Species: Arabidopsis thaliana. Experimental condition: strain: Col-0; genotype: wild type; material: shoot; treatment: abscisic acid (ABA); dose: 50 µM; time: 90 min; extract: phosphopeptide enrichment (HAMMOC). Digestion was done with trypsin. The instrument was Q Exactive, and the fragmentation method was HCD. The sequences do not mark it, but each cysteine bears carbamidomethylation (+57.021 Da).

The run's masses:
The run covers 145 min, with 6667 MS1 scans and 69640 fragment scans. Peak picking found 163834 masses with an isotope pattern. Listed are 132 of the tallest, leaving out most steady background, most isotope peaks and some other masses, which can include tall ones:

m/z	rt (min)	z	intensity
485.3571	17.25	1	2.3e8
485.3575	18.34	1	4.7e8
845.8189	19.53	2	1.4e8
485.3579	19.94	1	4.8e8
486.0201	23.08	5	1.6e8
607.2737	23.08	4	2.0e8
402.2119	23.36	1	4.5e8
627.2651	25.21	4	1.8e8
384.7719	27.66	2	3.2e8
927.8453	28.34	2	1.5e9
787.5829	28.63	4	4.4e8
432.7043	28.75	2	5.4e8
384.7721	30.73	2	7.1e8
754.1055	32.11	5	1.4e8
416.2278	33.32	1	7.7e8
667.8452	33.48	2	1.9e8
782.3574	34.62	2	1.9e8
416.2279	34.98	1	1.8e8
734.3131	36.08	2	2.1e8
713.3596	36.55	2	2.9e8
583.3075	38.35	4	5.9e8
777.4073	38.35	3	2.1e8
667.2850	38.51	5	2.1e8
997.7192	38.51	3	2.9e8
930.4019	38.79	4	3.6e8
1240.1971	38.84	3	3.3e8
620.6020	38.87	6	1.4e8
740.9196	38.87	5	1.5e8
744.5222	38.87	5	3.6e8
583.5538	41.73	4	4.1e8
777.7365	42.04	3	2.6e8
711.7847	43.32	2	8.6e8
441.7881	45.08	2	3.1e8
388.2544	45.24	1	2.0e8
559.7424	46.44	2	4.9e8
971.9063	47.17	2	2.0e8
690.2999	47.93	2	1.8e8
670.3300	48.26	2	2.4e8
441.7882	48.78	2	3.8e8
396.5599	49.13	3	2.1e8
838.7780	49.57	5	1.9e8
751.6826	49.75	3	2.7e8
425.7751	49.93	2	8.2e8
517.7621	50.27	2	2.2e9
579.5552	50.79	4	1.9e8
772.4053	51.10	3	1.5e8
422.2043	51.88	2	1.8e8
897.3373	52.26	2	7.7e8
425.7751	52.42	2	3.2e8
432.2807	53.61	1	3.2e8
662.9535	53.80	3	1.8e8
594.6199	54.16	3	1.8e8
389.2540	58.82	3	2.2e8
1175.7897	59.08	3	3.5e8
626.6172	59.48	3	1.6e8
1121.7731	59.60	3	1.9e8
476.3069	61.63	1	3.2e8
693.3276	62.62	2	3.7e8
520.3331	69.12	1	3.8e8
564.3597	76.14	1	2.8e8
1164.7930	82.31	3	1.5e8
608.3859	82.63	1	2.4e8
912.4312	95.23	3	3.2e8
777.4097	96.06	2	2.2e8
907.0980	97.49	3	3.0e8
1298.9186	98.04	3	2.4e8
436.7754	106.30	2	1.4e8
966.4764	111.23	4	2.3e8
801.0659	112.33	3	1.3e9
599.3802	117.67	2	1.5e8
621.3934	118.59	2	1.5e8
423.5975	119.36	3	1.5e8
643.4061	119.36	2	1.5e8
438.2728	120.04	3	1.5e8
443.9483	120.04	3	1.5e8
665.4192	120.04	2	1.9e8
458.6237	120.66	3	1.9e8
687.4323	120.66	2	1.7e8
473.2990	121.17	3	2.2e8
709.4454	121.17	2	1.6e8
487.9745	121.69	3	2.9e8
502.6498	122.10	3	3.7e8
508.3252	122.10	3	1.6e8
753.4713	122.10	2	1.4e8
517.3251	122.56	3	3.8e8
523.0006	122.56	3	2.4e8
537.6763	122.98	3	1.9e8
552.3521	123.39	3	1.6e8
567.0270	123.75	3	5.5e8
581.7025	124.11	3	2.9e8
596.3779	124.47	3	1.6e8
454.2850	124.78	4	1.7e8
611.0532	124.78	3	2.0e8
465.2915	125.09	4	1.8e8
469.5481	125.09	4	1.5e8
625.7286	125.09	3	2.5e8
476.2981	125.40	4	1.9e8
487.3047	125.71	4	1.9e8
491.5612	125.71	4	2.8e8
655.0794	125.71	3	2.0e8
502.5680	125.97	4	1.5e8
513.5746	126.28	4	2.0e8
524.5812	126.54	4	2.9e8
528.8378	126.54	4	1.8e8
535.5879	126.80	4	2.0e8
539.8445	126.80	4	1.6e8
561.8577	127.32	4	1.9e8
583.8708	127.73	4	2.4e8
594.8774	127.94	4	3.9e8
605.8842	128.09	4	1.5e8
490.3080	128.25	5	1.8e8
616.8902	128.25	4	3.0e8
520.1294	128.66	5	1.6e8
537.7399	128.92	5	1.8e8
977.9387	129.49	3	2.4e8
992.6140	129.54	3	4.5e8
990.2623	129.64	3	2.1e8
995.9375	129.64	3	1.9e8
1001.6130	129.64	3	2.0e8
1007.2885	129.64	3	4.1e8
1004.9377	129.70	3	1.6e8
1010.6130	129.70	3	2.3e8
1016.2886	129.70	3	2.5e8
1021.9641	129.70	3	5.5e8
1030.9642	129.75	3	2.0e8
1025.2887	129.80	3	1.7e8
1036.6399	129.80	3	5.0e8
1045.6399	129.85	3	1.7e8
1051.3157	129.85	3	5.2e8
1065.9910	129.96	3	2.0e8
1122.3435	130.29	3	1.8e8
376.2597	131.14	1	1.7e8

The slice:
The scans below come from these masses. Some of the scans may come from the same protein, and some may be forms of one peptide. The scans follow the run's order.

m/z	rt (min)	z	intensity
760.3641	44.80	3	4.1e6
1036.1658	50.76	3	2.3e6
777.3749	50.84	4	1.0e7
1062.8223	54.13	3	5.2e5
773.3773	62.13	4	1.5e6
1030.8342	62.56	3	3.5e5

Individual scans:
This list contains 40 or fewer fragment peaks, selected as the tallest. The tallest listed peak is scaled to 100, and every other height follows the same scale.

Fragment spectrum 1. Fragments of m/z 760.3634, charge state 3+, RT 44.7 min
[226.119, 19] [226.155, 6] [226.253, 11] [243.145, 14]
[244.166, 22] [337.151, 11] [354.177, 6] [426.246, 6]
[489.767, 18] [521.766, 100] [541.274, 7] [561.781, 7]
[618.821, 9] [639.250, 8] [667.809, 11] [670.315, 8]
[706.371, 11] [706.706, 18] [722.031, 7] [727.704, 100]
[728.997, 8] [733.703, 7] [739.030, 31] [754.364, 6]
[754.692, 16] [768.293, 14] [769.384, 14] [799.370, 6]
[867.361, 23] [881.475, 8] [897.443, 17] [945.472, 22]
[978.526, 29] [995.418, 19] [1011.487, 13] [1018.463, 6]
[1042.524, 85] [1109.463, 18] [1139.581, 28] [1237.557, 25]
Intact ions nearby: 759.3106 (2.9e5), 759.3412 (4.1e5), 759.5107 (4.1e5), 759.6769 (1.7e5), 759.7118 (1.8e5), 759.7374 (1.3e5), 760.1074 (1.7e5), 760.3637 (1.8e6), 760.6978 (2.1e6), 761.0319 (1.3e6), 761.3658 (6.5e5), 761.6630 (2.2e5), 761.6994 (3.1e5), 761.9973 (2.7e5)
Rank 1: SRLS(+79.97)DEVQNKPPEQVTM(+15.99)PK
ID confidence: 0.65
Could also be: S(+79.97)RLSDEVQNKPPEQVTM(+15.99)PK 0.30
These differ only in where the modification sits.
From: Calcium-dependent protein kinase 1 (CPK1, Q06850)
Fragment annotation for the first candidate:
226.155: y2-H2O
243.145: internal NK
244.166: y2
426.246: b4-H3PO4
489.767: y9-CH4SO++
521.766: y9++
541.274: b5-H3PO4
618.821: b11-H3PO4++
639.250: b5
667.809: b11++
670.315: b6-H3PO4
727.704: p-H3PO4+++
739.030: p-CH4SO+++
754.364: p-H2O+++
754.692: p-NH3+++
768.293: b6
769.384: b7-H3PO4
867.361: b7
881.475: y8-CH4SO
897.443: b8-H3PO4
945.472: y8
978.526: y9-CH4SO
995.418: b8
1011.487: b9-H3PO4
1018.463: b17++
1042.524: y9
1109.463: b9
1139.581: b10-H3PO4
1237.557: b10

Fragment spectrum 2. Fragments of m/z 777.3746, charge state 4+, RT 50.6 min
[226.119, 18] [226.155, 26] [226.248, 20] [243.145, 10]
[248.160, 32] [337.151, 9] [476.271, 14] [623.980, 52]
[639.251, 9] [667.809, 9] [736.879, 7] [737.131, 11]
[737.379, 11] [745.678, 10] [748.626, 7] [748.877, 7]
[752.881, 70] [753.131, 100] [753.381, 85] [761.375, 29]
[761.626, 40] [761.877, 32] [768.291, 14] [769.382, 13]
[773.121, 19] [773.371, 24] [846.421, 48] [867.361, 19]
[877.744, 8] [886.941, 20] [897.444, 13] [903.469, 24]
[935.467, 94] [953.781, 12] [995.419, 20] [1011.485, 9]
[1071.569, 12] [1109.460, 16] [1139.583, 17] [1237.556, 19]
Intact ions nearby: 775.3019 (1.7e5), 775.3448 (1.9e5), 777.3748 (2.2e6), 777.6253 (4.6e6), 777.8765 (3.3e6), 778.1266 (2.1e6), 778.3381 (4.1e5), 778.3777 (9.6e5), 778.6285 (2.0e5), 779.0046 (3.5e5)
Rank 1: SRLS(+79.97)DEVQNKPPEQVTM(+15.99)PKPGTDVETK
ID confidence: 0.55
Could also be: S(+79.97)RLSDEVQNKPPEQVTM(+15.99)PKPGTDVETK 0.35
These differ only in where the modification sits.
From: Calcium-dependent protein kinase 1 (CPK1, Q06850)
Fragment annotation for the first candidate:
226.155: internal KP
243.145: internal NK
248.160: y2
476.271: y4
623.980: y17+++
639.251: b5
667.809: b11++
752.881: p-H3PO4++++
753.131: p-H3PO4++++ isotope
753.381: p-H3PO4++++ 2nd isotope
761.375: p-CH4SO++++
761.626: p-CH4SO++++ isotope
761.877: p-CH4SO++++ 2nd isotope
768.291: b6
769.382: b7-H3PO4
773.121: p-NH3++++
773.371: p-NH3++++ isotope
846.421: y8
867.361: b7
877.744: b23+++
886.941: y16++
897.444: b8-H3PO4
903.469: y17-CH4SO++
935.467: y17++
953.781: b25+++
995.419: b8
1011.485: b9-H3PO4
1071.569: y10
1109.460: b9
1139.583: b10-H3PO4
1237.556: b10

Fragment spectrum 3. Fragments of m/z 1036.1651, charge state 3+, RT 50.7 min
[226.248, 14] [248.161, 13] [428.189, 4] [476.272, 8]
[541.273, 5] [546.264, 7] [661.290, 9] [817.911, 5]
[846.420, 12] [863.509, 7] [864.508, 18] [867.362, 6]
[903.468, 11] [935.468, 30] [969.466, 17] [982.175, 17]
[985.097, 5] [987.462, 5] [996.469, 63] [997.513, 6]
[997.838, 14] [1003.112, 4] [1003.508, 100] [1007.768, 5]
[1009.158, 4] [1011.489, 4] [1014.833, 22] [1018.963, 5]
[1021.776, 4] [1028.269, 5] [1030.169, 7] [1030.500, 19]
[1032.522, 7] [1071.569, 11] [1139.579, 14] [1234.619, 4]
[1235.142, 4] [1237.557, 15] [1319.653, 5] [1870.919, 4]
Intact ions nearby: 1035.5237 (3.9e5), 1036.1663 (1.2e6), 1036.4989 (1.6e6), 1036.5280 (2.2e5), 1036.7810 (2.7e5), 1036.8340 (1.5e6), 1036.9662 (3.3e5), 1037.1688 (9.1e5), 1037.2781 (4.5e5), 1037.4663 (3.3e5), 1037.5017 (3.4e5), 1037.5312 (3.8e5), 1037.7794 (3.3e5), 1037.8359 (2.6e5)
Rank 1: S(+79.97)RLSDEVQNKPPEQVTM(+15.99)PKPGTDVETK
ID confidence: 0.70
Could also be: SRLS(+79.97)DEVQNKPPEQVTM(+15.99)PKPGTDVETK 0.20
These differ only in where the modification sits.
From: Calcium-dependent protein kinase 1 (CPK1, Q06850)
Fragment annotation for the first candidate:
248.161: y2
476.272: y4
541.273: b5-H3PO4
846.420: y8
867.362: b7
903.468: y17-CH4SO++
935.468: y17++
969.466: b17-H3PO4++
1003.508: p-H3PO4+++
1011.489: b9-H3PO4
1014.833: p-CH4SO+++
1030.169: p-H2O+++
1030.500: p-H2O+++ isotope
1071.569: y10
1139.579: b10-H3PO4
1234.619: y22++
1237.557: b10
1319.653: y12

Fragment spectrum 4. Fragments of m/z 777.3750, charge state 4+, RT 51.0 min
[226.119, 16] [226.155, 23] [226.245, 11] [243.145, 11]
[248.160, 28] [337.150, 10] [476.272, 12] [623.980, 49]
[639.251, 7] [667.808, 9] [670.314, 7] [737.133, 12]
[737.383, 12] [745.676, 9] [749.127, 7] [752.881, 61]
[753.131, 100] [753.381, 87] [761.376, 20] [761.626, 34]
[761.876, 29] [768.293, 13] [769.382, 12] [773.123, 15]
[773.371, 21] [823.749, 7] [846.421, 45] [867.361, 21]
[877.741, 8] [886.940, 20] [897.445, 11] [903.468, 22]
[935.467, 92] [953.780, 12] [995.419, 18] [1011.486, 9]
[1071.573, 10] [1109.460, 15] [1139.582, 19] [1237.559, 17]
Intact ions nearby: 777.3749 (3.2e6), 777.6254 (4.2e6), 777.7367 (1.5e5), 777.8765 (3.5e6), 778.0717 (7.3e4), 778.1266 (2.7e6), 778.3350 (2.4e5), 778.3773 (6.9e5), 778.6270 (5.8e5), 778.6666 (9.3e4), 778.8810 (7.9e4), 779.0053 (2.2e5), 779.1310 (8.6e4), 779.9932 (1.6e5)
Rank 1: SRLS(+79.97)DEVQNKPPEQVTM(+15.99)PKPGTDVETK
ID confidence: 0.55
Could also be: S(+79.97)RLSDEVQNKPPEQVTM(+15.99)PKPGTDVETK 0.35
These differ only in where the modification sits.
From: Calcium-dependent protein kinase 1 (CPK1, Q06850)
Fragment annotation for the first candidate:
226.155: internal KP
243.145: internal NK
248.160: y2
476.272: y4
623.980: y17+++
639.251: b5
667.808: b11++
670.314: b6-H3PO4
752.881: p-H3PO4++++
753.131: p-H3PO4++++ isotope
753.381: p-H3PO4++++ 2nd isotope
761.376: p-CH4SO++++
761.626: p-CH4SO++++ isotope
761.876: p-CH4SO++++ 2nd isotope
768.293: b6
769.382: b7-H3PO4
773.123: p-NH3++++
773.371: p-NH3++++ isotope
846.421: y8
867.361: b7
877.741: b23+++
886.940: y16++
897.445: b8-H3PO4
903.468: y17-CH4SO++
935.467: y17++
953.780: b25+++
995.419: b8
1011.486: b9-H3PO4
1071.573: y10
1109.460: b9
1139.582: b10-H3PO4
1237.559: b10

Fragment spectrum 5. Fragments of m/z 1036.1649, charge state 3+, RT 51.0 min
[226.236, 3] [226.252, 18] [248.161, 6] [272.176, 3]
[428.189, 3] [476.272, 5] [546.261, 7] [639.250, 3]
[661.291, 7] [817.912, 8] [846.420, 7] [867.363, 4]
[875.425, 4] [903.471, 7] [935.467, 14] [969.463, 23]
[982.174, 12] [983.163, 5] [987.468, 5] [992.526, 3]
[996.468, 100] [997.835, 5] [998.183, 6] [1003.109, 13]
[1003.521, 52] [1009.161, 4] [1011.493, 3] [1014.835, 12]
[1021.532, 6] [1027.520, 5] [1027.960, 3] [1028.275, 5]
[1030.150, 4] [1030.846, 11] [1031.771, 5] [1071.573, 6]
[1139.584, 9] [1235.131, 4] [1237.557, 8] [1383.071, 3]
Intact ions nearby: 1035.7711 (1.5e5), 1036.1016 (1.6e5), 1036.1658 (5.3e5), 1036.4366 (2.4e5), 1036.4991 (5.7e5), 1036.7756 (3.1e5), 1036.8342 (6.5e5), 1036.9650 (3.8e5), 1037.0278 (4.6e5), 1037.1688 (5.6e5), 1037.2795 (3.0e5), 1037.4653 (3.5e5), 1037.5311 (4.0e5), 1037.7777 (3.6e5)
Rank 1: S(+79.97)RLSDEVQNKPPEQVTM(+15.99)PKPGTDVETK
ID confidence: 0.65
Could also be: SRLS(+79.97)DEVQNKPPEQVTM(+15.99)PKPGTDVETK 0.25
These differ only in where the modification sits.
From: Calcium-dependent protein kinase 1 (CPK1, Q06850)
Fragment annotation for the first candidate:
248.161: y2
476.272: y4
639.250: b5
846.420: y8
867.363: b7
903.471: y17-CH4SO++
935.467: y17++
1011.493: b9-H3PO4
1014.835: p-CH4SO+++
1071.573: y10
1139.584: b10-H3PO4
1237.557: b10

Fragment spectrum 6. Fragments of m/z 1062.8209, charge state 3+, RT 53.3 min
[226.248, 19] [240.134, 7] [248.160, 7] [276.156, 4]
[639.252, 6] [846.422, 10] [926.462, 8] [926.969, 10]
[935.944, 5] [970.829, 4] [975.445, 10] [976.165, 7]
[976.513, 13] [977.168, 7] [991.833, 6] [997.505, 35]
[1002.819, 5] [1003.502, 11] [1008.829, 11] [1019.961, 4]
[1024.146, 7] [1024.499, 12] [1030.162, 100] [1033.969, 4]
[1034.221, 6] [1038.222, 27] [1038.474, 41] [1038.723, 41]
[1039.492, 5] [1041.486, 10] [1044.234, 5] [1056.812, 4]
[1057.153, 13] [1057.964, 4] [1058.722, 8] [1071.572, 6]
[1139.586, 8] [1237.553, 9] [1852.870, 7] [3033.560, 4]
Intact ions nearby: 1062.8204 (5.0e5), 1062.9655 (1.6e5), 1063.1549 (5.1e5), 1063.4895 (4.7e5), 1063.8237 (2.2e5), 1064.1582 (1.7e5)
Rank 1: S(+79.97)RLSDEVQNKPPEQVT(+79.97)M(+15.99)PKPGTDVETK
ID confidence: 0.70
Could also be: SRLS(+79.97)DEVQNKPPEQVT(+79.97)M(+15.99)PKPGTDVETK 0.15
These differ only in where the modification sits.
From: Calcium-dependent protein kinase 1 (CPK1, Q06850)
Fragment annotation for the first candidate:
248.160: y2
639.252: b5
846.422: y8
926.462: y17-H3PO4++
926.969: y17-H3PO4++ isotope
935.944: b16-H3PO4++
975.445: y17++
1030.162: p-H3PO4+++
1039.492: y18++
1041.486: p-CH4SO+++
1056.812: p-H2O+++
1057.153: p-NH3+++
1057.964: b18-H3PO4++
1071.572: y10
1139.586: b10-H3PO4
1237.553: b10
1852.870: y16

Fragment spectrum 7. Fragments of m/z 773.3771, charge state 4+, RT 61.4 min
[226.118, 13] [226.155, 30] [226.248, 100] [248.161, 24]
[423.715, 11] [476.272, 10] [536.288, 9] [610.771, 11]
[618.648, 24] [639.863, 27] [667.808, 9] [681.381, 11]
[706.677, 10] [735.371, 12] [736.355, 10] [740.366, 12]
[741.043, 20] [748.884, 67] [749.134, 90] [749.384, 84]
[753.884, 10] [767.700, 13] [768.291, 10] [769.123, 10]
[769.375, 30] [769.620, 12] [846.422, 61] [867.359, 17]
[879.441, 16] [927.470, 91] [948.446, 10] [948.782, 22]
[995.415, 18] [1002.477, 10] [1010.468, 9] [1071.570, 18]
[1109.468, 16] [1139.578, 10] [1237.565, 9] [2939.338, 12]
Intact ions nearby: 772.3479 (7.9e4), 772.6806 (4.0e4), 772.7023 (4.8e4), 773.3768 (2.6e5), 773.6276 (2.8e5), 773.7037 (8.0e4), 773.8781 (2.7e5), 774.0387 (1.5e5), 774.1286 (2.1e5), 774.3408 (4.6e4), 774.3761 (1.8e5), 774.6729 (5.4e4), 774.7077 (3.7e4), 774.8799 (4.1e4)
Rank 1: SRLS(+79.97)DEVQNKPPEQVTMPKPGTDVETK
ID confidence: 0.50
Could also be: S(+79.97)RLSDEVQNKPPEQVTMPKPGTDVETK 0.40
These differ only in where the modification sits.
From: Calcium-dependent protein kinase 1 (CPK1, Q06850)
Fragment annotation for the first candidate:
226.155: internal KP
248.161: y2
423.715: y8++
476.272: y4
536.288: y10++
610.771: b10-NH3++
618.648: y17+++
667.808: b11++
748.884: p-H3PO4++++
749.134: p-H3PO4++++ isotope
749.384: p-H3PO4++++ 2nd isotope
768.291: b6
769.123: p-NH3++++
769.375: b7-H3PO4
846.422: y8
867.359: b7
927.470: y17++
948.446: b25+++
948.782: b25+++ isotope
995.415: b8
1010.468: b17++
1071.570: y10
1109.468: b9
1139.578: b10-H3PO4
1237.565: b10

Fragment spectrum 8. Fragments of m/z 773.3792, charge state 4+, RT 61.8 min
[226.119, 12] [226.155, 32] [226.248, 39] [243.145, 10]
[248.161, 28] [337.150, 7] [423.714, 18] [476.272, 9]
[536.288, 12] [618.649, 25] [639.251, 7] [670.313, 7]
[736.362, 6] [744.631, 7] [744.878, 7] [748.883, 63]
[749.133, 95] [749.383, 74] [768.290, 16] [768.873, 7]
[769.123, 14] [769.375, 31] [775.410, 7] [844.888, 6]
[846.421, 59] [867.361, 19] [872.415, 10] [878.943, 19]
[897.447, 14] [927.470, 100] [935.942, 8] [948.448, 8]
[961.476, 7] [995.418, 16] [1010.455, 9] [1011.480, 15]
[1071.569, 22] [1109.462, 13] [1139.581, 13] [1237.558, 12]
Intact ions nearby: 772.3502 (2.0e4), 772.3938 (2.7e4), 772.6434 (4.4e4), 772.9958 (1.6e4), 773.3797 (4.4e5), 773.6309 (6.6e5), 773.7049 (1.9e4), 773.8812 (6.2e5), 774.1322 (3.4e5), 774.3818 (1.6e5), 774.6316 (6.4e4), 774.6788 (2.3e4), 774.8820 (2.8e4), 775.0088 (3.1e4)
Rank 1: SRLS(+79.97)DEVQNKPPEQVTMPKPGTDVETK
ID confidence: 0.60
Could also be: S(+79.97)RLSDEVQNKPPEQVTMPKPGTDVETK 0.30
These differ only in where the modification sits.
From: Calcium-dependent protein kinase 1 (CPK1, Q06850)
Fragment annotation for the first candidate:
226.155: internal KP
243.145: internal NK
248.161: y2
423.714: y8++
476.272: y4
536.288: y10++
618.649: y17+++
639.251: b5
670.313: b6-H3PO4
748.883: p-H3PO4++++
749.133: p-H3PO4++++ isotope
749.383: p-H3PO4++++ 2nd isotope
768.290: b6
768.873: p-H2O++++
769.123: p-NH3++++
769.375: p-NH3++++ isotope
844.888: b14++
846.421: y8
867.361: b7
872.415: b23+++
878.943: y16++
897.447: b8-H3PO4
927.470: y17++
935.942: b16-H2O++
948.448: b25+++
961.476: b17-H3PO4++
995.418: b8
1011.480: b9-H3PO4
1071.569: y10
1109.462: b9
1139.581: b10-H3PO4
1237.558: b10

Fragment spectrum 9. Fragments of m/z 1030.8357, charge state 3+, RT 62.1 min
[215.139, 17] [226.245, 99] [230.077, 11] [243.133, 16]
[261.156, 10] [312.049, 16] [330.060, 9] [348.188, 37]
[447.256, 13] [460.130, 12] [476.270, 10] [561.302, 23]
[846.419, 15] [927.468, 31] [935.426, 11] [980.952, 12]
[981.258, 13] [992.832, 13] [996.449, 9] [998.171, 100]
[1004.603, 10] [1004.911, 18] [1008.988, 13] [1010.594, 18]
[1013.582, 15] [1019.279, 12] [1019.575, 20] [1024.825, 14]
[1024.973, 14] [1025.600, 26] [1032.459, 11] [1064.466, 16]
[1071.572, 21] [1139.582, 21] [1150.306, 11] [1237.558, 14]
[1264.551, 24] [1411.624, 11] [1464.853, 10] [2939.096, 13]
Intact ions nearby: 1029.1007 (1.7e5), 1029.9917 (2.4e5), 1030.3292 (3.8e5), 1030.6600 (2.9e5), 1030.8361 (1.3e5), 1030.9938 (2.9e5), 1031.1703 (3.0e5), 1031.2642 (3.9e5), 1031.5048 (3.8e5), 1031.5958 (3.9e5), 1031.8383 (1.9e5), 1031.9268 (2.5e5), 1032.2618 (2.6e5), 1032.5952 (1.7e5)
Rank 1: S(+79.97)RLSDEVQNKPPEQVTMPKPGTDVETK
ID confidence: 0.50
Could also be: SRLS(+79.97)DEVQNKPPEQVTMPKPGTDVETK 0.10
These differ only in where the modification sits.
From: Calcium-dependent protein kinase 1 (CPK1, Q06850), if the peptide is right
Fragment annotation for the first candidate:
476.270: y4
846.419: y8
927.468: y17++
998.171: p-H3PO4+++
1024.825: p-H2O+++
1071.572: y10
1139.582: b10-H3PO4
1237.558: b10

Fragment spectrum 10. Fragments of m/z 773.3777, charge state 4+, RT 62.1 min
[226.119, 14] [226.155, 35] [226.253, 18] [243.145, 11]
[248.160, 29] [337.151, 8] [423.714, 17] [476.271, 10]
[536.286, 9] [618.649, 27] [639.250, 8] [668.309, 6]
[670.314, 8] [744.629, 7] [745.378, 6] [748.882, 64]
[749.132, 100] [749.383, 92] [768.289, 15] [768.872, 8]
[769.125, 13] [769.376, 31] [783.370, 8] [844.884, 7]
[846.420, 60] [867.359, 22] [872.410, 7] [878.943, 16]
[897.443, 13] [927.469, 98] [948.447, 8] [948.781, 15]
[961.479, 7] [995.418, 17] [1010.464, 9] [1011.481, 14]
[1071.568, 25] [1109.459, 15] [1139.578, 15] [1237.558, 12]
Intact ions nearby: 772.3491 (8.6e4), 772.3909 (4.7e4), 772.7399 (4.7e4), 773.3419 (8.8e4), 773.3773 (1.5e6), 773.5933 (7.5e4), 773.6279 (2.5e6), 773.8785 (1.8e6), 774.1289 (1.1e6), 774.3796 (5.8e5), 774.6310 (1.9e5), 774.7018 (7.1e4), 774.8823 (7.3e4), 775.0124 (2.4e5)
Rank 1: SRLS(+79.97)DEVQNKPPEQVTMPKPGTDVETK
ID confidence: 0.60
Could also be: S(+79.97)RLSDEVQNKPPEQVTMPKPGTDVETK 0.30
These differ only in where the modification sits.
From: Calcium-dependent protein kinase 1 (CPK1, Q06850)
Fragment annotation for the first candidate:
226.155: internal KP
243.145: internal NK
248.160: y2
423.714: y8++
476.271: y4
536.286: y10++
618.649: y17+++
639.250: b5
670.314: b6-H3PO4
748.882: p-H3PO4++++
749.132: p-H3PO4++++ isotope
749.383: p-H3PO4++++ 2nd isotope
768.289: b6
768.872: p-H2O++++
769.125: p-NH3++++
769.376: p-NH3++++ isotope
844.884: b14++
846.420: y8
867.359: b7
872.410: b23+++
878.943: y16++
897.443: b8-H3PO4
927.469: y17++
948.447: b25+++
948.781: b25+++ isotope
961.479: b17-H3PO4++
995.418: b8
1010.464: b17++
1011.481: b9-H3PO4
1071.568: y10
1109.459: b9
1139.578: b10-H3PO4
1237.558: b10

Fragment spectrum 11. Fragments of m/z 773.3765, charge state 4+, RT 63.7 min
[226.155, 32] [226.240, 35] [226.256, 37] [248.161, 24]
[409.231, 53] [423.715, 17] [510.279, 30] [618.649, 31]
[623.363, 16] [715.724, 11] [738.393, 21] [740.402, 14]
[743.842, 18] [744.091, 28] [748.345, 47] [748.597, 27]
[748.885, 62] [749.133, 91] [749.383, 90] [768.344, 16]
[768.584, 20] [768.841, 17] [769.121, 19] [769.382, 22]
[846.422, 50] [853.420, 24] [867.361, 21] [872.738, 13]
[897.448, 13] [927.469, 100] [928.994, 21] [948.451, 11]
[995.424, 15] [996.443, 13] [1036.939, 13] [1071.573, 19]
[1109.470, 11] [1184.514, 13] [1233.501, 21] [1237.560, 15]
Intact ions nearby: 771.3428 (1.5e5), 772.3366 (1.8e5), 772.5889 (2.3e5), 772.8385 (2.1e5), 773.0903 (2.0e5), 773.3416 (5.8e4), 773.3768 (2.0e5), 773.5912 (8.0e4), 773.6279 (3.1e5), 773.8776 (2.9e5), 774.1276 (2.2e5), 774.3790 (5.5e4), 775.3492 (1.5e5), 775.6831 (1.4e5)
Rank 1: S(+79.97)RLSDEVQNKPPEQVTMPKPGTDVETK
ID confidence: 0.45
Could also be: SRLS(+79.97)DEVQNKPPEQVTMPKPGTDVETK 0.45
These differ only in where the modification sits.
From: Calcium-dependent protein kinase 1 (CPK1, Q06850)
Fragment annotation for the first candidate:
248.161: y2
423.715: y8++
618.649: y17+++
748.885: p-H3PO4++++
749.133: p-H3PO4++++ isotope
749.383: p-H3PO4++++ 2nd isotope
769.121: p-NH3++++
769.382: b7-H3PO4
846.422: y8
867.361: b7
897.448: b8-H3PO4
927.469: y17++
948.451: b25+++
995.424: b8
1071.573: y10
1109.470: b9
1237.560: b10

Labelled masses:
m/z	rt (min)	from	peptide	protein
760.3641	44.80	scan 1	SRLS(+79.97)DEVQNKPPEQVTM(+15.99)PK (site uncertain)	CPK1
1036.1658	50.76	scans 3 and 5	S(+79.97)RLSDEVQNKPPEQVTM(+15.99)PKPGTDVETK (site uncertain)	CPK1
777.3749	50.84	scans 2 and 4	SRLS(+79.97)DEVQNKPPEQVTM(+15.99)PKPGTDVETK (site uncertain)	CPK1
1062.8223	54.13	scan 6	S(+79.97)RLSDEVQNKPPEQVT(+79.97)M(+15.99)PKPGTDVETK (site uncertain)	CPK1
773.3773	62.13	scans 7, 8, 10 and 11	SRLS(+79.97)DEVQNKPPEQVTMPKPGTDVETK (site uncertain)	CPK1
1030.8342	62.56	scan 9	S(+79.97)RLSDEVQNKPPEQVTMPKPGTDVETK (uncertain)	CPK1, if the peptide is right

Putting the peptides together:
- Scans 1, 2, 3, 4, 5, 6, 7, 8, 10 and 11: 2 peptides of Calcium-dependent protein kinase 1 (CPK1, Q06850). These scans cover residues 49-75 of its 610 residues. Scan 9 may belong here too.